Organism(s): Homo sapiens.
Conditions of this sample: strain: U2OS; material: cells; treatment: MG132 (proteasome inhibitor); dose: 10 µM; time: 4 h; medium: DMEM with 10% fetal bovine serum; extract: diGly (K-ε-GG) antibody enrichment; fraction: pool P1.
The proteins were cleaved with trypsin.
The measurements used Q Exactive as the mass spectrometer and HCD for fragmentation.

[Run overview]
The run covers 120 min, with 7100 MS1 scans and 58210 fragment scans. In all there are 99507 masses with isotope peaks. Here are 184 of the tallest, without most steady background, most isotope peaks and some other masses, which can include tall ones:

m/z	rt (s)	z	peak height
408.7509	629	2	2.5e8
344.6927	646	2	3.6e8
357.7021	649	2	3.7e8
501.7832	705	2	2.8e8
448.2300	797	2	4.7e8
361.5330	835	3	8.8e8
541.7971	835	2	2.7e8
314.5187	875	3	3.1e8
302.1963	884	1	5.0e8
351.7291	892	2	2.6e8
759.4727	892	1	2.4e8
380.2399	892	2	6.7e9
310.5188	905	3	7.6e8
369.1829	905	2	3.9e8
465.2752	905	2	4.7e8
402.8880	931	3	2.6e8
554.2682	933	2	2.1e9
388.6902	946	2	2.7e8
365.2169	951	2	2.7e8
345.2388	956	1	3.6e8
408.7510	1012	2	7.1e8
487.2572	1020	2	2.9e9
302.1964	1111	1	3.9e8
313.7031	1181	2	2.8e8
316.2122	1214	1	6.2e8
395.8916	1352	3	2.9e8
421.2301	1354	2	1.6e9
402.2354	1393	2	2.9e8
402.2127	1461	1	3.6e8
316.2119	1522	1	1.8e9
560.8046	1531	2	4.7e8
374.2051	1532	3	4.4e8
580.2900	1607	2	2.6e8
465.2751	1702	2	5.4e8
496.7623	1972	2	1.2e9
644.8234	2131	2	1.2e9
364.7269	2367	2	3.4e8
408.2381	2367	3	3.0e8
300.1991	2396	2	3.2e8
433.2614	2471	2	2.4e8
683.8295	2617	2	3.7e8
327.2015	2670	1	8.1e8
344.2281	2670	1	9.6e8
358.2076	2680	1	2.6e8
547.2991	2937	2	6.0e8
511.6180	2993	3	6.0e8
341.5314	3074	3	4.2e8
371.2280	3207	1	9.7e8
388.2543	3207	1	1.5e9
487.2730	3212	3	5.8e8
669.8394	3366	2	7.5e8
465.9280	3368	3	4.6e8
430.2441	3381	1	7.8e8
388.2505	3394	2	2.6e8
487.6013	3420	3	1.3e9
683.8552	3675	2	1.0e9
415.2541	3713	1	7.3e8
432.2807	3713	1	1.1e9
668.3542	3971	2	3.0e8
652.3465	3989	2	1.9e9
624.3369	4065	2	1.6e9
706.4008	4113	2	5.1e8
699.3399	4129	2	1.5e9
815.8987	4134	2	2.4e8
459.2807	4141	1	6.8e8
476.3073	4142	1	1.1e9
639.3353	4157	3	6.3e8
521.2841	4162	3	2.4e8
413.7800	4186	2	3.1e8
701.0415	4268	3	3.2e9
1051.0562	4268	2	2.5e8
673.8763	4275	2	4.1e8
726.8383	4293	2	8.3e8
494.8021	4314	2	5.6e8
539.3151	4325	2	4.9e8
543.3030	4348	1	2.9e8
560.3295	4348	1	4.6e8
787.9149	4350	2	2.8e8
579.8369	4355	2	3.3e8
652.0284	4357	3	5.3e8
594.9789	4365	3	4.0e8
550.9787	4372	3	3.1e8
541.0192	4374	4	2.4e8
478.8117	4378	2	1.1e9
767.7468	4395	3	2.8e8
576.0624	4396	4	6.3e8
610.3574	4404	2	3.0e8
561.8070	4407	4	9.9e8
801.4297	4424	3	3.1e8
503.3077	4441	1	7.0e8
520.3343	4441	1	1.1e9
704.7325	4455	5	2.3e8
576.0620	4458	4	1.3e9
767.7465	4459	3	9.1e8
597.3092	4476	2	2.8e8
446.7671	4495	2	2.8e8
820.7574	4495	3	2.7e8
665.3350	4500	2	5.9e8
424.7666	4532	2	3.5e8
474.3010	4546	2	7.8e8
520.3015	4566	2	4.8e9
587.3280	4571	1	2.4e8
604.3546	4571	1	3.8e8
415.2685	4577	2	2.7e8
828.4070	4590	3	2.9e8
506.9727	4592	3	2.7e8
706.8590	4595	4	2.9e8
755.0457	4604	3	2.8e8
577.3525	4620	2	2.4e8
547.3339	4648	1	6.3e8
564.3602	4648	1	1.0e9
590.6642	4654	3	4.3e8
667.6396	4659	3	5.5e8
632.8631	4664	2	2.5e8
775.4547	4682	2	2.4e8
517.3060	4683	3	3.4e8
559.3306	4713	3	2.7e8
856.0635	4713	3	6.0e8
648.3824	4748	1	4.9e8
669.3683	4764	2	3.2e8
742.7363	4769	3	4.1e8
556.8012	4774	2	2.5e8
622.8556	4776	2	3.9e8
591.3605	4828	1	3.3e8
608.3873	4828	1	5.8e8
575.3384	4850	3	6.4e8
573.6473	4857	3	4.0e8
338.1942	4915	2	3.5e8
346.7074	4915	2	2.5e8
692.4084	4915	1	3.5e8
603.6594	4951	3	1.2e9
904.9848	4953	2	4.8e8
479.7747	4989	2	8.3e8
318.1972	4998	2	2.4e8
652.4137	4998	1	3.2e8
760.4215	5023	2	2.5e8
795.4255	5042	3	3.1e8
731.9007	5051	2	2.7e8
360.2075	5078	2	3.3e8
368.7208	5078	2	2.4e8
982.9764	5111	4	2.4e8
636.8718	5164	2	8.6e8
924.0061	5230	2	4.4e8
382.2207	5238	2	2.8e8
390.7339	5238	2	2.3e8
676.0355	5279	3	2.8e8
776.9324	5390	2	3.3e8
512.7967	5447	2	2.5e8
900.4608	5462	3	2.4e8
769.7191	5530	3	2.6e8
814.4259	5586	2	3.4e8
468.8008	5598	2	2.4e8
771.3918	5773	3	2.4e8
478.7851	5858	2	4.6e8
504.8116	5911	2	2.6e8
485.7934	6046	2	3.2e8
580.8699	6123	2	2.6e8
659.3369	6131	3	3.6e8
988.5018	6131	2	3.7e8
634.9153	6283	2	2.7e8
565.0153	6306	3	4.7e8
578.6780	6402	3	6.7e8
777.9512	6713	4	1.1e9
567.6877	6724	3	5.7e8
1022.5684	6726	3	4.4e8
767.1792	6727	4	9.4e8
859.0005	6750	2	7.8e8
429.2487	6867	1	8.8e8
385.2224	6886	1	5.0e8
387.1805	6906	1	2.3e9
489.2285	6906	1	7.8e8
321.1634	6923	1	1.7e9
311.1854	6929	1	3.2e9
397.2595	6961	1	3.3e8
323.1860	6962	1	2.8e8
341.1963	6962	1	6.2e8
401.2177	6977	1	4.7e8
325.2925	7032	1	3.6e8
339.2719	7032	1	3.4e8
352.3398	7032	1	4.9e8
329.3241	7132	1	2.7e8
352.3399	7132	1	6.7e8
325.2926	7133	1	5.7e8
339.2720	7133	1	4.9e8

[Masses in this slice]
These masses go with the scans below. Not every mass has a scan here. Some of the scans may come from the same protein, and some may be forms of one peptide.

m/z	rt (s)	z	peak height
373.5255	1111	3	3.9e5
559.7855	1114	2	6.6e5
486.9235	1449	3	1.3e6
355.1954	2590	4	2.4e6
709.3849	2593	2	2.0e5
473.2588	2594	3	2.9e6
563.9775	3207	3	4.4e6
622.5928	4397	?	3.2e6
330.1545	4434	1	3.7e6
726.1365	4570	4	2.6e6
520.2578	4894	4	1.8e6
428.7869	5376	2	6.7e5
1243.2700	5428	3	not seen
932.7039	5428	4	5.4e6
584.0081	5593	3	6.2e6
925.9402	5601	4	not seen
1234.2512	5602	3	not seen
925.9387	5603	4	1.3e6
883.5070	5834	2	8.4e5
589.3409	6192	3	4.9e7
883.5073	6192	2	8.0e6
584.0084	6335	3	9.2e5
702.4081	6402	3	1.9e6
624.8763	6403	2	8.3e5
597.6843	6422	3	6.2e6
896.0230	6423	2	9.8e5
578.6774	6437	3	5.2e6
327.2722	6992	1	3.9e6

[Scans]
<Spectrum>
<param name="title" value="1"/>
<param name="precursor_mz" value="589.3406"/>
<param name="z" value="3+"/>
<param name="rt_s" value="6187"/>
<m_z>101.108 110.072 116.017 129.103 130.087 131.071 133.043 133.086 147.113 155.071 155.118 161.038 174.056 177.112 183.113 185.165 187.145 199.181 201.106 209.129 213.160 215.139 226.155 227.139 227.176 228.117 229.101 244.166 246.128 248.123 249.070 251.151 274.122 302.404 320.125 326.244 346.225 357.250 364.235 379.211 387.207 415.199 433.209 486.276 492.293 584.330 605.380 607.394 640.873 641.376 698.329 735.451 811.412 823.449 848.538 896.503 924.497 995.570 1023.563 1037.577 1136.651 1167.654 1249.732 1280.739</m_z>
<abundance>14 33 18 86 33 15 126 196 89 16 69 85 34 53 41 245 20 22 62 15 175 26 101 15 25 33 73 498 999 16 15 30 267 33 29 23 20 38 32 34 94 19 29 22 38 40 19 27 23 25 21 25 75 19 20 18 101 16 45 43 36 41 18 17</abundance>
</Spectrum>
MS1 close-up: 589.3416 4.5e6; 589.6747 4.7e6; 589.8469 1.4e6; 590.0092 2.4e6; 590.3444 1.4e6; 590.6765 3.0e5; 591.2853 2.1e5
Leading candidate: C[Carbamidomethyl]ILVITW[Dioxidation]IQHLIPK, probability 90%
Assigned peaks: 246.13 a(2), 244.17 y(2), 274.12 b(2), 185.17 int(LV-CO), 213.16 int(LV), 133.04 a(1), 226.16 y(2)-H2O, 387.21 b(3), 147.11 y(1), 129.10 y(1)-H2O, 1167.65 y(9), 584.33 y(9)++, 357.25 y(3), 492.29 int(IQHL), 379.21 int(IQH), 110.07 immonium H, 130.09 y(1)-NH3, 364.24 int(HLI), 251.15 int(HL), 433.21 int(ITW[Dioxidation]), 320.13 int(TW[Dioxidation]), 607.39 y(5), 215.14 int(IT), 641.38 y(10)++ isotope, 227.18 int(IL), 735.45 y(6), 326.24 int(ILV), 640.87 y(10)++, 486.28 b(4), 199.18 int(IL-CO), 848.54 y(7), 187.15 int(IT-CO), 415.20 int(ITW[Dioxidation]-H2O), 1280.74 y(10), 227.14 y(2)-NH3, 101.11 immonium K

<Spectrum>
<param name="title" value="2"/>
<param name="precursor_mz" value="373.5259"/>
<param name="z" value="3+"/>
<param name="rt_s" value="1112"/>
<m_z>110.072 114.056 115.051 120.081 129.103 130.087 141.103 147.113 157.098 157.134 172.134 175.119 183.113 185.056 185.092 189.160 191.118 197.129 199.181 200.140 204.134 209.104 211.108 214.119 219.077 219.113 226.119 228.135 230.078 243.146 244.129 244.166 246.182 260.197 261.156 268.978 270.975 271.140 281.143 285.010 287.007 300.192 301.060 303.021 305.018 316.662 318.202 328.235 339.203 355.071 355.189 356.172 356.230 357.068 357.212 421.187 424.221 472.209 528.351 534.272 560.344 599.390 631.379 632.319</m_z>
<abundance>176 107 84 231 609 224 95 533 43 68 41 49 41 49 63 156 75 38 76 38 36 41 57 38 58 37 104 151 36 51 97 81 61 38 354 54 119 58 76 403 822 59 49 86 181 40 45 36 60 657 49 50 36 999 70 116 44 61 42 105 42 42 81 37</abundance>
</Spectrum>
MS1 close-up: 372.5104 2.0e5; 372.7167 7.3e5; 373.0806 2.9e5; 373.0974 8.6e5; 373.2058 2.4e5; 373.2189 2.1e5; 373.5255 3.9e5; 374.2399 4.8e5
Leading candidate: DNK[GG]ILC[Carbamidomethyl]NK, probability 99%
Assigned peaks: 129.10 y(1)-H2O, 147.11 y(1), 261.16 y(2), 130.09 y(1)-NH3, 421.19 y(3), 534.27 y(4), 244.13 y(2)-NH3, 243.15 y(2)-H2O, 230.08 b(2)

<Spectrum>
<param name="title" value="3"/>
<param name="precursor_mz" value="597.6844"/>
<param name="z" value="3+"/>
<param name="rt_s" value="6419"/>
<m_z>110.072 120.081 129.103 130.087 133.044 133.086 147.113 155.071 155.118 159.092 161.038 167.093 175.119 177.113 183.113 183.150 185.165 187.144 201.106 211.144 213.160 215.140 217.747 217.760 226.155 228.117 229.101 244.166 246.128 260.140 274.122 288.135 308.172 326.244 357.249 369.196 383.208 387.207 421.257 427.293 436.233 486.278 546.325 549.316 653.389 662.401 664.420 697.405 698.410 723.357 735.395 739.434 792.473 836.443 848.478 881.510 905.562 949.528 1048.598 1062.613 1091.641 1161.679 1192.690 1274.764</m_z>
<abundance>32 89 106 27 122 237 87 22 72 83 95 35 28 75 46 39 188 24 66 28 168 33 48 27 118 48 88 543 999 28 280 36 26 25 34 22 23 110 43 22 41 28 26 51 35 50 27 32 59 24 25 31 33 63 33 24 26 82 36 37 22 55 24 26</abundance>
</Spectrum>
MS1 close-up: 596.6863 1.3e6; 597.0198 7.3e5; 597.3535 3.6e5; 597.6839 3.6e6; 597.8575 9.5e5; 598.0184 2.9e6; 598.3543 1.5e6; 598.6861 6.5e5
Against scan 1, the neutral mass is about 25.03 Da heavier. Recurring here: scan 1's b(2), b(3), b(4), y(1), y(2) and y(3). Moved by the same mass, divided by the ion's charge: that scan's y(9) to 1192.69, y(10)++ to 653.39.
Leading candidate: C[Carbamidomethyl]ILVITWIQH[Carbamidomethyl]LIPK, probability 75%; other, probability 25%
Assigned peaks: 246.13 a(2), 244.17 y(2), 274.12 b(2), 185.17 int(LV-CO), 213.16 int(LV), 133.04 a(1), 226.16 y(2)-H2O, 387.21 b(3), 129.10 y(1)-H2O, 147.11 y(1), 159.09 immonium W, 549.32 int(IQH[Carbamidomethyl]L), 421.26 int(H[Carbamidomethyl]LI), 436.23 int(IQH[Carbamidomethyl]), 183.15 int(IP-CO), 288.14 int(TW), 653.39 y(10)++, 357.25 y(3), 792.47 y(6), 215.14 int(IT), 110.07 immonium H, 260.14 int(TW-CO), 211.14 int(IP), 486.28 b(4), 130.09 y(1)-NH3, 664.42 y(5), 308.17 int(H[Carbamidomethyl]L), 546.33 y(8)++, 905.56 y(7), 326.24 int(ILV), 1192.69 y(9), 187.14 int(IT-CO), 1091.64 y(8), 369.20 b(3)-H2O, 427.29 int(LVIT)

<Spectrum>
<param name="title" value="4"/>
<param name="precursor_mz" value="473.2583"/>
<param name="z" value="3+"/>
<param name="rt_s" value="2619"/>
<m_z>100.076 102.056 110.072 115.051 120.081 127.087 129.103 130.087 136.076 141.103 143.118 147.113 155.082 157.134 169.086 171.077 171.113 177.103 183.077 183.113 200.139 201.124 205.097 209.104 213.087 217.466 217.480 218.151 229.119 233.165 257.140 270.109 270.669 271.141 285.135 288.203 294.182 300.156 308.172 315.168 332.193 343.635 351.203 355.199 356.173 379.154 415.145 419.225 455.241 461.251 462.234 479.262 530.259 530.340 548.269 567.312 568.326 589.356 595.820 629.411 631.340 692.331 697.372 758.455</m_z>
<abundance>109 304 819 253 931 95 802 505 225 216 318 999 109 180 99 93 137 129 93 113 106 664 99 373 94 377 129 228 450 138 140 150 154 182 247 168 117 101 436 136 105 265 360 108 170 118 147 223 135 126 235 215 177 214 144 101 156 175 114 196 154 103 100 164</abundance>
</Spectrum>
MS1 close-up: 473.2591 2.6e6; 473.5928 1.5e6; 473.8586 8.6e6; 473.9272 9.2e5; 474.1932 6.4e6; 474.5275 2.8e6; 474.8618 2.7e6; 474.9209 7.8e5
Leading candidate: VAHFLEK[GG]QGFK, probability 99%
Assigned peaks: 147.11 y(1), 120.08 immonium F, 110.07 immonium H, 129.10 y(1)-H2O, 130.09 y(1)-NH3, 308.17 b(3), 351.20 y(3), 143.12 a(2), 102.06 immonium E, 462.23 y(4)-NH3, 479.26 y(4), 356.17 int(AHF), 568.33 b(5), 171.11 b(2), 455.24 b(4), 461.25 b(7)-H2O++, 294.18 y(2), 697.37 b(6)

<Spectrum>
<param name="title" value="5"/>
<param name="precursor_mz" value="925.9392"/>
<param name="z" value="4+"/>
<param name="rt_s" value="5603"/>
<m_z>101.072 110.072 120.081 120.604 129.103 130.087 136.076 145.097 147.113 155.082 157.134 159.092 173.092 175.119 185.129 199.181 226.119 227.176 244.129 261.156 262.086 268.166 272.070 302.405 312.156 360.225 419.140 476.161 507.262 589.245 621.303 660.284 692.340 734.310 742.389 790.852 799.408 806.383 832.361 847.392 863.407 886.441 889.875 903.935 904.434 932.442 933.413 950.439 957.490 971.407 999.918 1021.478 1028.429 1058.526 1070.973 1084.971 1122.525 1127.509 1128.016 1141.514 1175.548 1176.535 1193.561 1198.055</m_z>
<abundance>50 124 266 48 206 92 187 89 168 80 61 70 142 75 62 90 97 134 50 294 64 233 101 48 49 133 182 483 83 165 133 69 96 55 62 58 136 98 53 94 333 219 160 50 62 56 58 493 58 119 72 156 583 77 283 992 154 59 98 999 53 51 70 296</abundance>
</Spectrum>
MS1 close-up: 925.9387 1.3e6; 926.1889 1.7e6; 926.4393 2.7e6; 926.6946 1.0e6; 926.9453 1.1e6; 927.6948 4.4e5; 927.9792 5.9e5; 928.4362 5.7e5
Leading candidate: C[Carbamidomethyl]Q[Ammonia-loss]FGLAQEC[Carbamidomethyl]LHHAQDYGGLLLLATASGNANM[Oxidation]VNK, probability 75%; other, probability 25%
Assigned peaks: 1141.51 b(20)++, 1084.97 b(19)++, 1028.43 b(18)++, 950.44 y(9), 476.16 b(4), 863.41 y(8), 1198.06 b(21)++, 261.16 y(2), 120.08 immonium F, 886.44 y(9)-CH4SO, 129.10 y(1)-H2O, 136.08 immonium Y, 419.14 b(3), 147.11 y(1), 589.25 b(5), 889.88 b(15)++, 1021.48 y(10), 1122.53 y(11), 173.09 int(AT), 799.41 y(8)-CH4SO, 227.18 int(LL), 360.23 y(3), 621.30 y(5), 110.07 immonium H, 971.41 b(16)++, 272.07 b(2), 806.38 y(7), 692.34 y(6), 130.09 y(1)-NH3, 199.18 int(LL-CO), 145.10 int(AT-CO), 507.26 y(4), 155.08 int(AT-H2O), 1058.53 y(11)-CH4SO, 999.92 b(17)++, 1193.56 y(12), 660.28 b(6), 262.09 int(NM[Oxidation]), 185.13 int(LA), 742.39 y(7)-CH4SO, 157.13 int(LA-CO), 933.41 y(9)-NH3, 1175.55 y(12)-H2O, 832.36 b(14)++, 1176.54 y(12)-NH3, 101.07 immonium Q, 244.13 y(2)-NH3

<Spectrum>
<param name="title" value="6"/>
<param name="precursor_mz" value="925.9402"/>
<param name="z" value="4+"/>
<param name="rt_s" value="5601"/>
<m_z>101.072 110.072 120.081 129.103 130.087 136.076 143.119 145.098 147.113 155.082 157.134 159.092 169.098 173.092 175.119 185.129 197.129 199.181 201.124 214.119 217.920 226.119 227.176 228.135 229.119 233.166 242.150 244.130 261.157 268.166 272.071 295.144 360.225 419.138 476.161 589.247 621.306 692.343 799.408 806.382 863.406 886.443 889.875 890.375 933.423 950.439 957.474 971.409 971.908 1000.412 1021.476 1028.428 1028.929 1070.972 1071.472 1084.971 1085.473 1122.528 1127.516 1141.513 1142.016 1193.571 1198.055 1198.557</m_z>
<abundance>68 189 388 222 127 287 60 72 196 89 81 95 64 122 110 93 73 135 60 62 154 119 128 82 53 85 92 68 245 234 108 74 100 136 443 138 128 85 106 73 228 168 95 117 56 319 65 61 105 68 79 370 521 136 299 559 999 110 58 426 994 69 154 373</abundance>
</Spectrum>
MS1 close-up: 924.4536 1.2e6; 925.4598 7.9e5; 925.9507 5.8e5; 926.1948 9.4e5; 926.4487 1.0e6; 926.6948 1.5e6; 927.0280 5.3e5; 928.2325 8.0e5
Leading candidate: C[Carbamidomethyl]Q[Ammonia-loss]FGLAQEC[Carbamidomethyl]LHHAQDYGGLLLLATASGNANM[Oxidation]VNK, probability 75%; other, probability 25%
Assigned peaks: 1085.47 b(19)++ isotope, 1142.02 b(20)++ isotope, 1084.97 b(19)++, 1028.93 b(18)++ isotope, 476.16 b(4), 1141.51 b(20)++, 120.08 immonium F, 1198.56 b(21)++ isotope, 1028.43 b(18)++, 950.44 y(9), 136.08 immonium Y, 261.16 y(2), 863.41 y(8), 129.10 y(1)-H2O, 147.11 y(1), 110.07 immonium H, 886.44 y(9)-CH4SO, 1198.06 b(21)++, 589.25 b(5), 419.14 b(3), 199.18 int(LL-CO), 227.18 int(LL), 621.31 y(5), 130.09 y(1)-NH3, 173.09 int(AT), 890.38 b(15)++ isotope, 1122.53 y(11), 272.07 b(2), 799.41 y(8)-CH4SO, 971.91 b(16)++ isotope, 360.23 y(3), 889.88 b(15)++, 185.13 int(LA), 242.15 int(GLA), 155.08 int(AT-H2O), 692.34 y(6), 228.14 int(GGL), 157.13 int(LA-CO), 1021.48 y(10), 806.38 y(7), 145.10 int(AT-CO), 1193.57 y(12), 101.07 immonium Q, 244.13 y(2)-NH3, 957.47 y(10)-CH4SO, 214.12 int(VN), 971.41 b(16)++

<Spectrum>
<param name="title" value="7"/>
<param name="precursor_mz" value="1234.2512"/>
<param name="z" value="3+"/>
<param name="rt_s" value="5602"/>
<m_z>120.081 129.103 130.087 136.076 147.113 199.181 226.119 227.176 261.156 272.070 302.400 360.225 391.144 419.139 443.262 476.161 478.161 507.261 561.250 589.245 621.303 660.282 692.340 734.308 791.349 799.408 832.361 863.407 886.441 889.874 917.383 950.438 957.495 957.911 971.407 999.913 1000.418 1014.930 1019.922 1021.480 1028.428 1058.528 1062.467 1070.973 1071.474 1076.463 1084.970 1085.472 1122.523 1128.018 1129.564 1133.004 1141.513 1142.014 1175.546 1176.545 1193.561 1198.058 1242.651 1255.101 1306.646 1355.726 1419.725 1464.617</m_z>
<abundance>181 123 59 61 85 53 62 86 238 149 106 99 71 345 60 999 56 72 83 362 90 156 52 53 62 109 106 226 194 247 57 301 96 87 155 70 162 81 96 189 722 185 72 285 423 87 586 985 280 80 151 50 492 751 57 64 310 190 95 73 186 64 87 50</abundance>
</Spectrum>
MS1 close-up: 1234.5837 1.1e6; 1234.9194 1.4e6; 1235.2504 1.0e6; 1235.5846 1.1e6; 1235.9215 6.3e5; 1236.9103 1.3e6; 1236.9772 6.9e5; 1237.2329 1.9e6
Leading candidate: C[Carbamidomethyl]Q[Ammonia-loss]FGLAQEC[Carbamidomethyl]LHHAQDYGGLLLLATASGNANM[Oxidation]VNK, probability 75%; other, probability 25%
Assigned peaks: 476.16 b(4), 1085.47 b(19)++ isotope, 1142.01 b(20)++ isotope, 1028.43 b(18)++, 1084.97 b(19)++, 1141.51 b(20)++, 589.25 b(5), 419.14 b(3), 1193.56 y(12), 950.44 y(9), 1122.52 y(11), 889.87 b(15)++, 261.16 y(2), 863.41 y(8), 886.44 y(9)-CH4SO, 1198.06 b(21)++, 1021.48 y(10), 1306.65 y(13), 1058.53 y(11)-CH4SO, 120.08 immonium F, 1000.42 b(17)++ isotope, 660.28 b(6), 971.41 b(16)++, 1129.56 y(12)-CH4SO, 272.07 b(2), 129.10 y(1)-H2O, 799.41 y(8)-CH4SO, 832.36 b(14)++, 360.23 y(3), 1019.92 b(18)-NH3++, 1242.65 y(13)-CH4SO, 621.30 y(5), 1419.73 y(14), 1076.46 b(19)-NH3++, 227.18 int(LL), 147.11 y(1), 561.25 a(5), 507.26 y(4), 391.14 a(3), 999.91 b(17)++, 1176.55 y(12)-NH3, 1355.73 y(14)-CH4SO, 136.08 immonium Y, 443.26 y(4)-CH4SO, 130.09 y(1)-NH3, 917.38 b(8), 1175.55 y(12)-H2O, 199.18 int(LL-CO), 692.34 y(6), 1133.00 b(20)-NH3++, 1464.62 b(12)

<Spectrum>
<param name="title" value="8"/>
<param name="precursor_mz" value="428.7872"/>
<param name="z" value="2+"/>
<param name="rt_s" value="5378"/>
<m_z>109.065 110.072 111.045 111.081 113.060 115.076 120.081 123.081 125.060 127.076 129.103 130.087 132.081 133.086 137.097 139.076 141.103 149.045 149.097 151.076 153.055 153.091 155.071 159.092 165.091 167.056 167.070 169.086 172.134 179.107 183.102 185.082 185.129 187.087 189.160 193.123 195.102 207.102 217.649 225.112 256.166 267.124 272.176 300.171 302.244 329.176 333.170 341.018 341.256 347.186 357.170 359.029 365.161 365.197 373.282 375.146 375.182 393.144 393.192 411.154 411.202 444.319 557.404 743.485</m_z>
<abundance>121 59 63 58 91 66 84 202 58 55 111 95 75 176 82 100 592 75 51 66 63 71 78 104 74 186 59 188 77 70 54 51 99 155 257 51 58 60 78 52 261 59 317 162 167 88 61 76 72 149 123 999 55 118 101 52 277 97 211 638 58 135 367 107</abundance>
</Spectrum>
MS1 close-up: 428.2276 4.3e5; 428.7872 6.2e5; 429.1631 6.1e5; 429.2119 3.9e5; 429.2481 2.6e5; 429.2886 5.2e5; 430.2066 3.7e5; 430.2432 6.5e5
Leading candidate: WIIALLK, probability 30%; other, probability 70%
Assigned peaks: 557.40 y(5), 272.18 a(2), 300.17 b(2), 444.32 y(4), 129.10 y(1)-H2O, 159.09 immonium W, 373.28 y(3), 130.09 y(1)-NH3

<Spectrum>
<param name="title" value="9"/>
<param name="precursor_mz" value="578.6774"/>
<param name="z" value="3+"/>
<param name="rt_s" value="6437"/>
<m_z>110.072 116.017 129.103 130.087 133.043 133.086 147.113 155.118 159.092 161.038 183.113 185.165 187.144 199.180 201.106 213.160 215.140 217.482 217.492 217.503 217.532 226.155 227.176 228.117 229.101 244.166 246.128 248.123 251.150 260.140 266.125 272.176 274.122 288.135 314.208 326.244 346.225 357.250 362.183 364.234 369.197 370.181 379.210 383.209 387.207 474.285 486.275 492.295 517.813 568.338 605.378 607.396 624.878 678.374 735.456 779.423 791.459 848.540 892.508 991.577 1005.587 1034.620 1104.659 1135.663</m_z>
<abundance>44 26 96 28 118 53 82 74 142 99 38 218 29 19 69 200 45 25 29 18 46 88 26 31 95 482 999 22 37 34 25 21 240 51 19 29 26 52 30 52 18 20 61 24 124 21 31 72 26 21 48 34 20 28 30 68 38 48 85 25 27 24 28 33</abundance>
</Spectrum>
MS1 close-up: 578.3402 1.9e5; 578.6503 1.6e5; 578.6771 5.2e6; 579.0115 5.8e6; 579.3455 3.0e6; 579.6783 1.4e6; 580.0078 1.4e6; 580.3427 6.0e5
Against scan 1, the neutral mass is about 31.99 Da lighter. Recurring here: scan 1's b(3), b(4), y(1), y(2), y(3), y(5), y(6) and y(7). Shifted by that mass, divided by the ion's charge: that scan's y(9) to 1135.66, y(9)++ to 568.34, y(10)++ to 624.88.
Leading candidate: C[Carbamidomethyl]ILVITWIQHLIPK, probability 99%
Assigned peaks: 246.13 a(2), 244.17 y(2), 274.12 b(2), 185.17 int(LV-CO), 213.16 int(LV), 159.09 immonium W, 387.21 b(3), 133.04 a(1), 129.10 y(1)-H2O, 226.16 y(2)-H2O, 147.11 y(1), 492.30 int(IQHL), 379.21 int(IQH), 357.25 y(3), 364.23 int(HLI), 288.14 int(TW), 848.54 y(7), 215.14 int(IT), 110.07 immonium H, 251.15 int(HL), 607.40 y(5), 260.14 int(TW-CO), 1135.66 y(9), 486.28 b(4), 735.46 y(6), 326.24 int(ILV), 187.14 int(IT-CO), 130.09 y(1)-NH3, 517.81 y(8)++, 227.18 int(IL), 266.13 int(QH), 1034.62 y(8), 568.34 y(9)++, 624.88 y(10)++, 314.21 int(VIT), 199.18 int(IL-CO), 369.20 b(3)-H2O

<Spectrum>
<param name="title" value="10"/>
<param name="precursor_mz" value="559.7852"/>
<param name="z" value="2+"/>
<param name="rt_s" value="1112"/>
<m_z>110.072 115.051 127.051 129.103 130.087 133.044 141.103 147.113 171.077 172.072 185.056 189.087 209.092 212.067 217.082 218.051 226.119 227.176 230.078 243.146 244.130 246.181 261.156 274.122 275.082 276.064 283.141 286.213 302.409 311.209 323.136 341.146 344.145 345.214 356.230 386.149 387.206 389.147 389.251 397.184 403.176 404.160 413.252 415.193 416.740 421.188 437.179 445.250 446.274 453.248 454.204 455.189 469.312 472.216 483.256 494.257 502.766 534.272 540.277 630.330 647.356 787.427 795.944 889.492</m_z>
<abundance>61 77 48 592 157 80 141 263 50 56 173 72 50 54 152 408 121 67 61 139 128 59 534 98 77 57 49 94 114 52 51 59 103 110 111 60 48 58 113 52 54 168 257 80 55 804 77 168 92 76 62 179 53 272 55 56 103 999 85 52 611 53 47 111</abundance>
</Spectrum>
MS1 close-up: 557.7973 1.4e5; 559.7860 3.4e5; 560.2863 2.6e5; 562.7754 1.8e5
The same neutral mass as scan 2, in a different charge state and at about the same time. Recurring here: that scan's b(2), y(1), y(2), y(3) and y(4).
Leading candidate: DNK[GG]ILC[Carbamidomethyl]NK, probability 99%
Assigned peaks: 534.27 y(4), 421.19 y(3), 647.36 y(5), 129.10 y(1)-H2O, 261.16 y(2), 472.22 b(3), 147.11 y(1), 455.19 b(3)-NH3, 404.16 y(3)-NH3, 445.25 y(6)++, 130.09 y(1)-NH3, 243.15 y(2)-H2O, 244.13 y(2)-NH3, 356.23 int(K[GG]I), 889.49 y(6), 274.12 int(LC[Carbamidomethyl]), 133.04 immonium C(cam), 275.08 int(C[Carbamidomethyl]N), 227.18 int(IL), 454.20 b(3)-H2O, 230.08 b(2), 212.07 b(2)-H2O, 403.18 y(3)-H2O, 469.31 int(K[GG]IL), 630.33 y(5)-NH3, 387.21 int(ILC[Carbamidomethyl])

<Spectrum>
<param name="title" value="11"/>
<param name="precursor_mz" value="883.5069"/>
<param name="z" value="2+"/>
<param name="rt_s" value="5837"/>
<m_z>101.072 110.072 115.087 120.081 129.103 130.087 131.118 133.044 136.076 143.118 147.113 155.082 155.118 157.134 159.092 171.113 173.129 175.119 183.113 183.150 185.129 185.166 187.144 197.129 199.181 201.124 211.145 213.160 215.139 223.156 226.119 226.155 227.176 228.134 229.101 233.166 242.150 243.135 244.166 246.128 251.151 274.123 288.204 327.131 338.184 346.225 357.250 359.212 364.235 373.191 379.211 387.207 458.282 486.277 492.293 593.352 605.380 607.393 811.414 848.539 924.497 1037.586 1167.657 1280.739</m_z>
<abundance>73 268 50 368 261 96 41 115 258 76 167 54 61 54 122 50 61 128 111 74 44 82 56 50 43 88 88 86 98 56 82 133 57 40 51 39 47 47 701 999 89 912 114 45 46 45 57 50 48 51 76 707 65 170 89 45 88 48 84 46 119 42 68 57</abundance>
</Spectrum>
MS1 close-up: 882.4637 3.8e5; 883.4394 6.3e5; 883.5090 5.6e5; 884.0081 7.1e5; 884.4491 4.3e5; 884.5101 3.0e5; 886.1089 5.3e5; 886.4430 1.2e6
The same neutral mass as scan 1, in a different charge state, but 6 min earlier. Shared peaks include that scan's b(4), y(1), y(2), y(3), y(5), y(7), y(9) and y(10).
Leading candidate: C[Carbamidomethyl]ILVITW[Dioxidation]IQHLIPK, probability 85%; other, probability 15%
Assigned peaks: 246.13 a(2), 274.12 b(2), 387.21 b(3), 244.17 y(2), 110.07 immonium H, 129.10 y(1)-H2O, 486.28 b(4), 147.11 y(1), 226.16 y(2)-H2O, 159.09 immonium W, 133.04 a(1), 215.14 int(IT), 130.09 y(1)-NH3, 492.29 int(IQHL), 251.15 int(HL), 211.15 int(IP), 213.16 int(LV), 185.17 int(LV-CO), 379.21 int(IQH), 183.15 int(IP-CO), 101.07 immonium Q, 1167.66 y(9), 458.28 a(4), 1280.74 y(10), 227.18 int(IL), 357.25 y(3), 223.16 int(HL-CO), 187.14 int(IT-CO), 197.13 int(IT-H2O), 359.21 a(3), 364.24 int(HLI), 607.39 y(5), 242.15 int(IQ), 848.54 y(7), 199.18 int(IL-CO)

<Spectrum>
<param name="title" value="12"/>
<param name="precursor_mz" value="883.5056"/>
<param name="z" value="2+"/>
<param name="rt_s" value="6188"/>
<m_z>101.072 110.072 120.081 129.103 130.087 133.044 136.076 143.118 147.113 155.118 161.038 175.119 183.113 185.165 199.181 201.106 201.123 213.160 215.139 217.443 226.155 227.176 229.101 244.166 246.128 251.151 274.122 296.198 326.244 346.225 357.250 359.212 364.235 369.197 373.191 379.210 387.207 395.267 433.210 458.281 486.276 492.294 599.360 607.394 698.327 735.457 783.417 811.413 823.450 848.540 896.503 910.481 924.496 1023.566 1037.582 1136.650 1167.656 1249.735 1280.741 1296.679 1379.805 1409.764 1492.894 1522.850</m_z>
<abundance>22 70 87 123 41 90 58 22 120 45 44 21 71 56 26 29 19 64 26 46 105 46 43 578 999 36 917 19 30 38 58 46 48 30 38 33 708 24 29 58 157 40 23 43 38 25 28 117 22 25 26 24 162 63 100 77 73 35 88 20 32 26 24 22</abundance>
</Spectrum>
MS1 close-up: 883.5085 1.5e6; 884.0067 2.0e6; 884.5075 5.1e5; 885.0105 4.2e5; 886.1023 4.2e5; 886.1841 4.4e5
The same precursor as scan 11, but 6 min later. The peaks in common include that scan's b(4), y(1), y(2), y(3), y(5), y(7), y(9) and y(10).
Leading candidate: C[Carbamidomethyl]ILVITW[Dioxidation]IQHLIPK, probability 90%
Assigned peaks: 246.13 a(2), 274.12 b(2), 387.21 b(3), 244.17 y(2), 486.28 b(4), 129.10 y(1)-H2O, 147.11 y(1), 226.16 y(2)-H2O, 133.04 a(1), 1280.74 y(10), 1167.66 y(9), 110.07 immonium H, 213.16 int(LV), 458.28 a(4), 357.25 y(3), 185.17 int(LV-CO), 364.24 int(HLI), 359.21 a(3), 227.18 int(IL), 607.39 y(5), 130.09 y(1)-NH3, 492.29 int(IQHL), 251.15 int(HL), 379.21 int(IQH), 1379.81 y(11), 326.24 int(ILV), 369.20 b(3)-H2O, 433.21 int(ITW[Dioxidation]), 215.14 int(IT), 1409.76 b(11), 199.18 int(IL-CO), 848.54 y(7), 735.46 y(6), 1492.89 y(12), 599.36 b(5), 101.07 immonium Q, 1522.85 b(12), 1296.68 b(10)

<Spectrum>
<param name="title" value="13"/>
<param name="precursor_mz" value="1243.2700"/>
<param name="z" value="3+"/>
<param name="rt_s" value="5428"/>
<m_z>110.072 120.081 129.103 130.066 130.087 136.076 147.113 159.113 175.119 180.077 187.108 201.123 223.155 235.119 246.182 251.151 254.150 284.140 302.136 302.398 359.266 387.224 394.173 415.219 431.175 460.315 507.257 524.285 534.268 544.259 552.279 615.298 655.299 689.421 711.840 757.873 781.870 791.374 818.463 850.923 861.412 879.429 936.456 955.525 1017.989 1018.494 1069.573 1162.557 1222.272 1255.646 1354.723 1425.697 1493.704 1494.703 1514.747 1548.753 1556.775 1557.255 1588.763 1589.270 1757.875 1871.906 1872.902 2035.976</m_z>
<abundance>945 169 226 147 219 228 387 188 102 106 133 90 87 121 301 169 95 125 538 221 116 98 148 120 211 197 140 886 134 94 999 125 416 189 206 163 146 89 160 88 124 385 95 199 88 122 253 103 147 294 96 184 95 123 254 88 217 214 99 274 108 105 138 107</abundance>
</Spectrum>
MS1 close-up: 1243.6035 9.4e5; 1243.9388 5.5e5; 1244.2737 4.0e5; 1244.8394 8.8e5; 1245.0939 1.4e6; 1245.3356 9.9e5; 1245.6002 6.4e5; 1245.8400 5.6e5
Leading candidate: SVDLHPTEPWM[Oxidation]LASLYNGSVC[Carbamidomethyl]VWNHETQTLVK, probability 99%
Assigned peaks: 552.28 b(5), 110.07 immonium H, 524.29 a(5), 302.14 b(3), 655.30 b(11)++, 147.11 y(1), 879.43 b(8), 246.18 y(2), 1255.65 y(10), 1589.27 y(27)++ isotope, 1514.75 y(12), 1069.57 y(9), 136.08 immonium Y, 129.10 y(1)-H2O, 130.09 y(1)-NH3, 1556.78 y(27)-CH4SO++, 431.18 int(PWM[Oxidation]), 711.84 b(12)++, 955.53 y(8), 460.32 y(4), 689.42 y(6), 159.11 a(2), 251.15 int(LH), 757.87 y(12)++, 818.46 y(7), 781.87 b(14)-H2O++, 1872.90 y(16) isotope, 534.27 b(5)-H2O, 187.11 b(2), 615.30 int(PWM[Oxidation]LA), 284.14 int(PW), 861.41 b(8)-H2O, 1494.70 b(13) isotope, 1018.49 y(17)++ isotope, 235.12 int(HP), 415.22 b(4), 359.27 y(3), 1757.88 y(15), 1871.91 y(16), 1162.56 b(10), 1588.76 y(27)++, 387.22 a(4), 1354.72 y(11), 1493.70 b(13), 936.46 y(16)++, 544.26 int(PWM[Oxidation]L), 201.12 int(SL), 850.92 y(14)++, 1017.99 y(17)++, 223.16 int(LH-CO)

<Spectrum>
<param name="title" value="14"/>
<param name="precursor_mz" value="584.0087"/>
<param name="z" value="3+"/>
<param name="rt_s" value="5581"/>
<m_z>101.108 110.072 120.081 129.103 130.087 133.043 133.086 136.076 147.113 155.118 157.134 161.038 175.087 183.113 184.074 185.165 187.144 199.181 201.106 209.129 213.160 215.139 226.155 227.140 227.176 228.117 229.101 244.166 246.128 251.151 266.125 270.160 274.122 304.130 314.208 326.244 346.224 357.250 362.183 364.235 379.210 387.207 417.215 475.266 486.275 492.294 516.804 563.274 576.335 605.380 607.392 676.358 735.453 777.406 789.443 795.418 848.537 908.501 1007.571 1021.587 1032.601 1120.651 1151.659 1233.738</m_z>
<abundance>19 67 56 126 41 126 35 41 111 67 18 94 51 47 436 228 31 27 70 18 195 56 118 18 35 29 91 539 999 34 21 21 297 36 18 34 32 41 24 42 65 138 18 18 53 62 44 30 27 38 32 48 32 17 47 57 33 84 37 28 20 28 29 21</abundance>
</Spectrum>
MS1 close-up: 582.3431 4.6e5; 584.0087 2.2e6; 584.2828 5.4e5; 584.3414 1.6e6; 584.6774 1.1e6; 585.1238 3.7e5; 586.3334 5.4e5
Against scan 9, the neutral mass is about 15.99 Da heavier. Shared peaks include that scan's b(3), b(4), y(1), y(2), y(3), y(5), y(6) and y(7). Shifted by that mass, divided by the ion's charge: scan 9's y(9) to 1151.66, y(9)++ to 576.34.
Leading candidate: C[Carbamidomethyl]ILVITW[Oxidation]IQHLIPK, probability 75%; other, probability 25%
Assigned peaks: 246.13 a(2), 244.17 y(2), 274.12 b(2), 185.17 int(LV-CO), 213.16 int(LV), 387.21 b(3), 133.04 a(1), 129.10 y(1)-H2O, 226.16 y(2)-H2O, 147.11 y(1), 110.07 immonium H, 379.21 int(IQH), 492.29 int(IQHL), 215.14 int(IT), 486.28 b(4), 364.24 int(HLI), 357.25 y(3), 130.09 y(1)-NH3, 304.13 int(TW[Oxidation]), 227.18 int(IL), 326.24 int(ILV), 251.15 int(HL), 848.54 y(7), 735.45 y(6), 607.39 y(5), 187.14 int(IT-CO), 1151.66 y(9), 199.18 int(IL-CO), 576.34 y(9)++, 266.13 int(QH), 101.11 immonium K, 314.21 int(VIT), 417.22 int(ITW[Oxidation]), 227.14 y(2)-NH3

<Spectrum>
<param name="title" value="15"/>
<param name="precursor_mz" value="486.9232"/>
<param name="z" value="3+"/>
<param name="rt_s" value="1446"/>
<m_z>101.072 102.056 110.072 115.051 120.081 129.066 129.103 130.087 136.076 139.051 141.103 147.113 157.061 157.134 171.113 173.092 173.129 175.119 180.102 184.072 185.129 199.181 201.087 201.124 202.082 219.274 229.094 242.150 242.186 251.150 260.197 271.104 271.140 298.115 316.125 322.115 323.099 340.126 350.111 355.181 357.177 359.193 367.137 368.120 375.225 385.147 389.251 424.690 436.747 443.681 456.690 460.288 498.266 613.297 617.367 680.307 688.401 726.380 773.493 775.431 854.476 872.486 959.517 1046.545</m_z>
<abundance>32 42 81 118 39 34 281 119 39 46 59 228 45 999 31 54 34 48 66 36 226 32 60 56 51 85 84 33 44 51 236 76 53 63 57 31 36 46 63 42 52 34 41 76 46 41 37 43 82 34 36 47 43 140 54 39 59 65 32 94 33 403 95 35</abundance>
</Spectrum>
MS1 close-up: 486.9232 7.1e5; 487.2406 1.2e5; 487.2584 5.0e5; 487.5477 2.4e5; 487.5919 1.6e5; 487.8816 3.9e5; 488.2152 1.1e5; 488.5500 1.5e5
Leading candidate: ALGGNSSPSAK[GG]DIK, probability 99%
Assigned peaks: 157.13 a(2), 872.49 y(7), 129.10 y(1)-H2O, 260.20 y(2), 147.11 y(1), 185.13 b(2), 613.30 int(PSAK[GG]D), 130.09 y(1)-NH3, 115.05 int(GG), 959.52 y(8), 775.43 y(6), 229.09 int(GGN), 436.75 y(7)++, 726.38 int(PSAK[GG]DI), 688.40 y(5), 316.13 int(GGNS), 617.37 y(4), 202.08 int(NS), 375.23 y(3), 242.19 y(2)-H2O, 498.27 int(PSAK[GG]), 184.07 int(NS-H2O), 1046.55 y(9), 854.48 y(7)-H2O, 242.15 b(3), 171.11 int(LG)

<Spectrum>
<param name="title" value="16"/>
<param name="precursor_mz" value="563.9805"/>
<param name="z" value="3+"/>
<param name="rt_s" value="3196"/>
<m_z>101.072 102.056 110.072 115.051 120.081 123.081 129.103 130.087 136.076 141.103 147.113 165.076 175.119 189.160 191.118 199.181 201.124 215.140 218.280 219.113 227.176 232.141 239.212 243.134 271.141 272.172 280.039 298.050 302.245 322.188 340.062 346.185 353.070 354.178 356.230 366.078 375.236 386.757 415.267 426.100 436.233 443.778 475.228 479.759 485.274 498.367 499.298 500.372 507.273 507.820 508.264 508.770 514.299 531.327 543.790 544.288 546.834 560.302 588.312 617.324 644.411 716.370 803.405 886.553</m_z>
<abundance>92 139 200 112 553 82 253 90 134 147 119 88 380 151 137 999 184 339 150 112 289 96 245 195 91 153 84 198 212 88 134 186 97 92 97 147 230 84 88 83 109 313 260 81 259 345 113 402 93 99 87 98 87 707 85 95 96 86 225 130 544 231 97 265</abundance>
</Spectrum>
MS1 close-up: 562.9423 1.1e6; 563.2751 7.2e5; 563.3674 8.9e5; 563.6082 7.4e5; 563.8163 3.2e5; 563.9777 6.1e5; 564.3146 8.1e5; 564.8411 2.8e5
Leading candidate: no confident match

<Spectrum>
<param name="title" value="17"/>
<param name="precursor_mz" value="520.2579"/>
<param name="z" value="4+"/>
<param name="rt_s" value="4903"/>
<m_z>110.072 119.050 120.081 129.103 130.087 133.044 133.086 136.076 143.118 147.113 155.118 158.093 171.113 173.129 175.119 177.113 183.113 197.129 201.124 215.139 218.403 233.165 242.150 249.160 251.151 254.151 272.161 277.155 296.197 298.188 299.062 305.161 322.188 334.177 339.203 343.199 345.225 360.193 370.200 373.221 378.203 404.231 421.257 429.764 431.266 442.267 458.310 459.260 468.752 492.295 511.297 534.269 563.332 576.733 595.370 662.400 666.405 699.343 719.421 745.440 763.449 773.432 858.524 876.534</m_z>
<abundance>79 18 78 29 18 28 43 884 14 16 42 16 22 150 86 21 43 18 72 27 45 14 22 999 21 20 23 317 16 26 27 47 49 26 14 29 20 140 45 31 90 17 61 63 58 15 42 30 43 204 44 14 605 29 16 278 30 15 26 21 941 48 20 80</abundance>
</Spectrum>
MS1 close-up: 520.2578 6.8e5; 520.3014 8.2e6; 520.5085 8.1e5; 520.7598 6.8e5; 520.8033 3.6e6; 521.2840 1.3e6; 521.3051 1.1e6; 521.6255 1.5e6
Leading candidate: HIHVC[Carbamidomethyl]C[Carbamidomethyl]ETDFIAHLLGR, probability 90%
Assigned peaks: 175.12 y(1), 110.07 immonium H, 120.08 immonium F, 370.20 b(3)-H2O, 458.31 y(4), 666.41 y(6), 576.73 b(9)++, 133.04 immonium C(cam), 298.19 y(5)++, 251.15 b(2), 345.23 y(3), 158.09 y(1)-NH3, 595.37 y(5)
Likely also present: YLTVAAVFR, charge 2, m/z 520.30; its peaks: 277.16 b(2), 322.19 y(2), 378.20 b(3), 421.26 y(3), 492.30 y(4), 563.33 y(5), 662.40 y(6), 763.45 y(7), 876.53 y(8)

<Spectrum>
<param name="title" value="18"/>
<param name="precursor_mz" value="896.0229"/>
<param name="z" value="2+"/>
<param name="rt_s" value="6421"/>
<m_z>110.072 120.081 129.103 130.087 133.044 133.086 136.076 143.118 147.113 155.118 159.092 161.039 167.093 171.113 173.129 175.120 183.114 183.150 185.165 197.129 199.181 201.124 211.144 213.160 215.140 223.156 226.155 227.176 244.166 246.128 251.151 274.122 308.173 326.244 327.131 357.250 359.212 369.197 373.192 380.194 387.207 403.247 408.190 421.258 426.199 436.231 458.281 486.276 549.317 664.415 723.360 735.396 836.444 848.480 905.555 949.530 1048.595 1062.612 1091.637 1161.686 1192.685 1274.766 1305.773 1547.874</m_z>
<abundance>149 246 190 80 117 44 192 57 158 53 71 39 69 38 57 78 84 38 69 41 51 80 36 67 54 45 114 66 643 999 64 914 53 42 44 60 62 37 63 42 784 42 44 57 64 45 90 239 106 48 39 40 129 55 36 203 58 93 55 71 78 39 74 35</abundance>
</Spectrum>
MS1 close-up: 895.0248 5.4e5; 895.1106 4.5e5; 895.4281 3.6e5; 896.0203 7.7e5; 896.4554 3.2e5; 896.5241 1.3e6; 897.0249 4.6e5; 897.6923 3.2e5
Compared with scan 9, this peptide measures about 57.02 Da heavier. The peaks in common include that scan's b(2), b(3), b(4), y(1), y(2) and y(3). Shifted by that mass: scan 9's y(5) to 664.42, y(7) to 905.56, y(8) to 1091.64, y(9) to 1192.69.
Leading candidate: C[Carbamidomethyl]ILVITWIQH[Carbamidomethyl]LIPK, probability 75%; other, probability 25%
Assigned peaks: 246.13 a(2), 274.12 b(2), 387.21 b(3), 244.17 y(2), 486.28 b(4), 129.10 y(1)-H2O, 147.11 y(1), 110.07 immonium H, 133.04 a(1), 226.16 y(2)-H2O, 549.32 int(IQH[Carbamidomethyl]L), 458.28 a(4), 130.09 y(1)-NH3, 1192.69 y(9), 1305.77 y(10), 159.09 immonium W, 185.17 int(LV-CO), 213.16 int(LV), 227.18 int(IL), 359.21 a(3), 357.25 y(3), 421.26 int(H[Carbamidomethyl]LI), 1091.64 y(8), 215.14 int(IT), 308.17 int(H[Carbamidomethyl]L), 199.18 int(IL-CO), 664.42 y(5), 436.23 int(IQH[Carbamidomethyl]), 326.24 int(ILV), 197.13 int(IT-H2O), 183.15 int(IP-CO), 369.20 b(3)-H2O, 905.56 y(7), 211.14 int(IP), 1547.87 b(12)

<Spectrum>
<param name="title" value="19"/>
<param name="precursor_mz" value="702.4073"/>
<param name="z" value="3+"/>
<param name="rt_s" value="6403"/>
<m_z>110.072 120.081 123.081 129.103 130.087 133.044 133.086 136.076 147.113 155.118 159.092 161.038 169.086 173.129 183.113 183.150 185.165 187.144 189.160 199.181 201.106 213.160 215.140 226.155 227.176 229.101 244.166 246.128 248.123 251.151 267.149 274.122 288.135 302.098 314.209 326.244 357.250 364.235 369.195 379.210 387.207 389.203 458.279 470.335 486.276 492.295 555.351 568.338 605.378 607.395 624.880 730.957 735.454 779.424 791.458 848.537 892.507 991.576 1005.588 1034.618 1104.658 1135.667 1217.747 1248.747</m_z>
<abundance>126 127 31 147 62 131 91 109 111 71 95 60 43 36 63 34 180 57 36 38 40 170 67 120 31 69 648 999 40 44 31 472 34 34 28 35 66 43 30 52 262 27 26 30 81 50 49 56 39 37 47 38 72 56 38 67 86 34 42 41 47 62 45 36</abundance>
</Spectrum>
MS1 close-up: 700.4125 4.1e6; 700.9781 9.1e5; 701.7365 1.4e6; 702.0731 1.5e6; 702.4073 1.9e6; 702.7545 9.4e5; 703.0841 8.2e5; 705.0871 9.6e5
Compared with scan 9, the neutral mass is about 371.19 Da heavier. Shared peaks include scan 9's y(3), y(5), y(6), y(7), y(8), y(9), y(9)++ and y(10)++.
Leading candidate: EK[GG]C[Carbamidomethyl]ILVITWIQHLIPK, probability 99%
Assigned peaks: 244.17 y(2), 387.21 int(C[Carbamidomethyl]IL), 129.10 y(1)-H2O, 133.04 immonium C(cam), 110.07 immonium H, 226.16 y(2)-H2O, 147.11 y(1), 159.09 immonium W, 486.28 int(C[Carbamidomethyl]ILV), 735.45 y(6), 848.54 y(7), 357.25 y(3), 1135.67 y(9), 130.09 y(1)-NH3, 568.34 y(9)++, 379.21 int(IQH), 492.30 int(IQHL), 624.88 y(10)++, 364.24 int(HLI), 1034.62 y(8), 730.96 y(12)++, 607.40 y(5), 1248.75 y(10), 326.24 int(ILV), 470.34 y(4), 314.21 int(VIT)

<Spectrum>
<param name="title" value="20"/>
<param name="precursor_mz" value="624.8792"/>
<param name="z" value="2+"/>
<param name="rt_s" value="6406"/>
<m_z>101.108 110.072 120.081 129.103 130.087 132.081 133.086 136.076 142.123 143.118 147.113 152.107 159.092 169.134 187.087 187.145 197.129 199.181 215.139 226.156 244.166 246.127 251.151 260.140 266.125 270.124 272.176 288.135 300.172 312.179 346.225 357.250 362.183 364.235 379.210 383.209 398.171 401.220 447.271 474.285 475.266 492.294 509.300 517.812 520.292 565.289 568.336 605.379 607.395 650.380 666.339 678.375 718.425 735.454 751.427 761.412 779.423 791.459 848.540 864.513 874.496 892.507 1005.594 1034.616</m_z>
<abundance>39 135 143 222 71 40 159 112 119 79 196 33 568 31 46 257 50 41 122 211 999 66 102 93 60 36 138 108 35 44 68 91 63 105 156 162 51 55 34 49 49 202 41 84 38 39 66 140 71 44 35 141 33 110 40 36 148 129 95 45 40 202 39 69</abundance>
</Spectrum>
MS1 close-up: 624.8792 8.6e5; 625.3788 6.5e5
Relative to scan 9, this peptide measures about 485.27 Da lighter. Shared peaks include that scan's y(2), y(3), y(5), y(6), y(7), y(8), y(8)++ and y(9)++.
Leading candidate: ITWIQHLIPK, probability 99%
Assigned peaks: 244.17 y(2), 159.09 immonium W, 187.15 a(2), 129.10 y(1)-H2O, 226.16 y(2)-H2O, 492.29 int(IQHL), 892.51 b(7), 147.11 y(1), 383.21 b(3)-H2O, 379.21 int(IQH), 779.42 b(6), 272.18 int(WI-CO), 110.07 immonium H, 215.14 b(2), 735.45 y(6), 288.14 int(TW), 364.24 int(HLI), 251.15 int(HL), 848.54 y(7), 260.14 int(TW-CO), 357.25 y(3), 517.81 y(8)++, 607.40 y(5), 130.09 y(1)-NH3, 1034.62 y(8), 568.34 y(9)++, 266.13 int(QH), 401.22 b(3), 197.13 b(2)-H2O, 864.51 a(7), 509.30 y(8)-NH3++, 751.43 a(6), 874.50 b(7)-H2O, 565.29 int(WIQH), 101.11 immonium K, 1005.59 b(8), 270.12 int(TW-H2O), 761.41 b(6)-H2O, 300.17 int(WI), 718.43 y(6)-NH3

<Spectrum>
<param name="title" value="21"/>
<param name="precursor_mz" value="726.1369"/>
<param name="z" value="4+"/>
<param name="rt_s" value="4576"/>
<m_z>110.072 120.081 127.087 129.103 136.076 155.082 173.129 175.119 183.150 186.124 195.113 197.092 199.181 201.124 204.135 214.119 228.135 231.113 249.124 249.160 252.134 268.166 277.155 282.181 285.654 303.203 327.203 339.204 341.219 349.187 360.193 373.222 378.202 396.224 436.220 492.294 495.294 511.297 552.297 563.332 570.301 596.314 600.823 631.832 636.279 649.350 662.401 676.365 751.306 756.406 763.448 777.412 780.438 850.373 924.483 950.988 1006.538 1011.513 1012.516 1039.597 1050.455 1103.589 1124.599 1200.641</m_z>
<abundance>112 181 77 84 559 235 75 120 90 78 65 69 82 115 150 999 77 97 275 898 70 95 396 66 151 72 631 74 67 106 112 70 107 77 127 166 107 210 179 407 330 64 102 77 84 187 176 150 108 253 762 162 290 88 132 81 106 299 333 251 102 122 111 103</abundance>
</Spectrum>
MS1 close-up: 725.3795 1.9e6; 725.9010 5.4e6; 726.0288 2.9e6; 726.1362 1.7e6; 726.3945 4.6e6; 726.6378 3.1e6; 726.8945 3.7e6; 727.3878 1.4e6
Leading candidate: YITAHGLPPTASALGPGPPPPEPLPGSGPR, probability 90%
Assigned peaks: 249.16 a(2), 136.08 immonium Y, 277.16 b(2), 570.30 y(6), 780.44 y(8), 756.41 b(7), 649.35 y(13)++, 552.30 y(11)++, 285.65 y(6)++, 1103.59 y(11), 175.12 y(1), 110.07 immonium H, 360.19 b(3)-H2O, 378.20 b(3), 1006.54 y(10), 349.19 int(PGPP), 1200.64 y(12), 600.82 y(12)++, 268.17 int(GLP), 631.83 b(13)-H2O++, 339.20 int(ALGP), 252.13 int(PGP), 596.31 b(12)-H2O++
Likely also present: VNLLSFTGSTQVGK, charge 2, m/z 725.90; its peaks: 204.14 y(2), 214.12 b(2), 303.20 y(3), 327.20 b(3), 676.37 y(7), 777.41 y(8), 924.48 y(9), 1011.51 y(10), 1124.60 y(11)

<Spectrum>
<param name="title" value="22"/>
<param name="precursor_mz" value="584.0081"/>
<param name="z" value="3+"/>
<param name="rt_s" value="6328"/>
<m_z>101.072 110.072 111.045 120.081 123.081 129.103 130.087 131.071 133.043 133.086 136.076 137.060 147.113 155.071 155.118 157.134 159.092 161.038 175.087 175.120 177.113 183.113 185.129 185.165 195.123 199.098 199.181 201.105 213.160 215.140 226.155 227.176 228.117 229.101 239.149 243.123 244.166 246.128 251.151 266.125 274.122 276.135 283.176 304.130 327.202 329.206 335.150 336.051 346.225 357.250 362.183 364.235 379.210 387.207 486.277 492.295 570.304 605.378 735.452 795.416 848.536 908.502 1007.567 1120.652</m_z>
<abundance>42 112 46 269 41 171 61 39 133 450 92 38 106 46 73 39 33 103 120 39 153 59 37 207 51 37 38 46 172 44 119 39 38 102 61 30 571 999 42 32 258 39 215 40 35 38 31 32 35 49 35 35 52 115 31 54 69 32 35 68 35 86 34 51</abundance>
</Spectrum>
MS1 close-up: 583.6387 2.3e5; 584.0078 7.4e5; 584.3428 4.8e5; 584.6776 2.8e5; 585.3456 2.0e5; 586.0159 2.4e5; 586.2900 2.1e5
Compared with scan 9, the neutral mass is about 15.99 Da heavier. Shared peaks include that scan's b(2), b(3), b(4), y(1), y(2), y(3), y(6) and y(7).
Leading candidate: C[Carbamidomethyl]ILVITW[Oxidation]IQHLIPK, probability 70%; other, probability 30%
Assigned peaks: 246.13 a(2), 244.17 y(2), 274.12 b(2), 129.10 y(1)-H2O, 133.04 a(1), 226.16 y(2)-H2O, 387.21 b(3), 110.07 immonium H, 147.11 y(1), 130.09 y(1)-NH3, 492.30 int(IQHL), 379.21 int(IQH), 357.25 y(3), 101.07 immonium Q, 735.45 y(6), 364.24 int(HLI), 848.54 y(7), 159.09 immonium W, 486.28 b(4)

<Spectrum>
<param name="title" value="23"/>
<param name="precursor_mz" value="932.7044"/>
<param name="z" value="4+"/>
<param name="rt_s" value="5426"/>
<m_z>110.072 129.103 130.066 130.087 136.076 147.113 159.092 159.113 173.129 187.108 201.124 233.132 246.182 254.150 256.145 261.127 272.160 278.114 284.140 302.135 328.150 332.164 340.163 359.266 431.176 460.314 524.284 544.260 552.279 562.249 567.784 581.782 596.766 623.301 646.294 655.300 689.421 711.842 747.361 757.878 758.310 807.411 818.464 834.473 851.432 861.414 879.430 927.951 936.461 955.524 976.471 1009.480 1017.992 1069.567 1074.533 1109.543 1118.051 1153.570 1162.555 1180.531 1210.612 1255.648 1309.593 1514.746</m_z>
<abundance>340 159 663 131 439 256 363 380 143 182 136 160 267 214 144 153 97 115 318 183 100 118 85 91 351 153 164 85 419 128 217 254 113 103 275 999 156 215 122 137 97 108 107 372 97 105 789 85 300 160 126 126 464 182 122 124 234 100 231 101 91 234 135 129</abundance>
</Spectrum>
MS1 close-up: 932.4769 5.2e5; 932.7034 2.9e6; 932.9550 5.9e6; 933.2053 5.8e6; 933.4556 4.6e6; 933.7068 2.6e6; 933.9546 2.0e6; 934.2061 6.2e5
The same neutral mass as scan 13, in a different charge state and at about the same time. The peaks in common include scan 13's y(7), y(8), y(9), y(10), y(12), y(12)++, y(16)++ and y(17)++.
Leading candidate: SVDLHPTEPWM[Oxidation]LASLYNGSVC[Carbamidomethyl]VWNHETQTLVK, probability 99%
Assigned peaks: 655.30 b(11)++, 879.43 b(8), 1017.99 y(17)++, 136.08 immonium Y, 552.28 b(5), 159.11 a(2), 159.09 immonium W, 431.18 int(PWM[Oxidation]), 110.07 immonium H, 284.14 int(PW), 936.46 y(16)++, 646.29 b(11)-H2O++, 246.18 y(2), 147.11 y(1), 581.78 b(10)++, 1255.65 y(10), 1118.05 y(19)++, 1162.56 b(10), 711.84 b(12)++, 254.15 int(LAS-H2O), 302.14 b(3), 187.11 b(2), 1069.57 y(9), 524.28 a(5), 955.52 y(8), 233.13 int(M[Oxidation]L-CO), 129.10 y(1)-H2O, 689.42 y(6), 460.31 y(4), 261.13 int(M[Oxidation]L), 256.15 int(PW-CO), 173.13 int(SL-CO), 757.88 y(12)++, 201.12 int(SL), 1309.59 b(11), 130.09 y(1)-NH3, 1514.75 y(12), 976.47 b(9), 1009.48 y(17)-NH3++, 1109.54 y(19)-NH3++, 747.36 b(13)++, 1074.53 y(18)++, 332.16 int(M[Oxidation]LA), 278.11 int(YN), 807.41 y(13)++, 818.46 y(7), 861.41 b(8)-H2O, 328.15 int(PTE), 1153.57 y(20)++, 851.43 a(8), 272.16 int(LAS), 359.27 y(3), 927.95 y(16)-NH3++, 544.26 int(PWM[Oxidation]L)

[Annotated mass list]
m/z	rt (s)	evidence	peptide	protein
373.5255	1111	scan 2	DNK[GG]ILC[Carbamidomethyl]NK	FHL1 (or a close relative)
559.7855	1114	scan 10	DNK[GG]ILC[Carbamidomethyl]NK	FHL1 (or a close relative)
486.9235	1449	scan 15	ALGGNSSPSAK[GG]DIK	RPLP2
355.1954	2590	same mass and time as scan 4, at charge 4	VAHFLEK[GG]QGFK	COPB2
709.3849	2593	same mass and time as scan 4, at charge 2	VAHFLEK[GG]QGFK	COPB2
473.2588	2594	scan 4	VAHFLEK[GG]QGFK	COPB2
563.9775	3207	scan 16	unknown	-
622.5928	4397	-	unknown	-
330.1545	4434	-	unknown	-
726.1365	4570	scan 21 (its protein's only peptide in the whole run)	YITAHGLPPTASALGPGPPPPEPLPGSGPR	VPS72 (rests on one peptide)
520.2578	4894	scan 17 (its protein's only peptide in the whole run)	HIHVC[Carbamidomethyl]C[Carbamidomethyl]ETDFIAHLLGR	GGNBP2 (rests on one peptide)
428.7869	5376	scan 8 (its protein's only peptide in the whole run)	WIIALLK (only a guess)	USP35, if the peptide is right (rests on one peptide)
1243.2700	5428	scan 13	SVDLHPTEPWM[Oxidation]LASLYNGSVC[Carbamidomethyl]VWNHETQTLVK	COPB2
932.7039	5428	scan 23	SVDLHPTEPWM[Oxidation]LASLYNGSVC[Carbamidomethyl]VWNHETQTLVK	COPB2
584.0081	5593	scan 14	C[Carbamidomethyl]ILVITW[Oxidation]IQHLIPK (uncertain)	PSME2, if the peptide is right
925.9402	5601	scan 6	C[Carbamidomethyl]Q[Ammonia-loss]FGLAQEC[Carbamidomethyl]LHHAQDYGGLLLLATASGNANM[Oxidation]VNK (uncertain)	COPB2, if the peptide is right
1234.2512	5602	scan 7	C[Carbamidomethyl]Q[Ammonia-loss]FGLAQEC[Carbamidomethyl]LHHAQDYGGLLLLATASGNANM[Oxidation]VNK (uncertain)	COPB2, if the peptide is right
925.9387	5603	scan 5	C[Carbamidomethyl]Q[Ammonia-loss]FGLAQEC[Carbamidomethyl]LHHAQDYGGLLLLATASGNANM[Oxidation]VNK (uncertain)	COPB2, if the peptide is right
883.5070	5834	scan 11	C[Carbamidomethyl]ILVITW[Dioxidation]IQHLIPK	PSME2
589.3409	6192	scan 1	C[Carbamidomethyl]ILVITW[Dioxidation]IQHLIPK	PSME2
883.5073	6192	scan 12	C[Carbamidomethyl]ILVITW[Dioxidation]IQHLIPK	PSME2
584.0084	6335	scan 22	C[Carbamidomethyl]ILVITW[Oxidation]IQHLIPK (uncertain)	PSME2, if the peptide is right
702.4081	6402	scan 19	EK[GG]C[Carbamidomethyl]ILVITWIQHLIPK	PSME2
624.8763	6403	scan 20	ITWIQHLIPK	PSME2
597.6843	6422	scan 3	C[Carbamidomethyl]ILVITWIQH[Carbamidomethyl]LIPK (uncertain)	PSME2, if the peptide is right
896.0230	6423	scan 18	C[Carbamidomethyl]ILVITWIQH[Carbamidomethyl]LIPK (uncertain)	PSME2, if the peptide is right
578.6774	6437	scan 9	C[Carbamidomethyl]ILVITWIQHLIPK	PSME2
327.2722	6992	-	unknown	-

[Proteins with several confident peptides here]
- Scans 1, 9, 11, 12, 19 and 20: 3 peptides of Proteasome activator complex subunit 2 (PSME2, Q9UL46). These scans cover residues 116-131 of its 239 residues. Scans 3, 14, 18 and 22 may belong here too.
- Scans 4, 13 and 23: 2 peptides of Coatomer subunit beta' (COPB2, P35606). These scans cover residues 20-51 and 621-631 of its 906 residues. Scans 5, 6 and 7 may belong here too.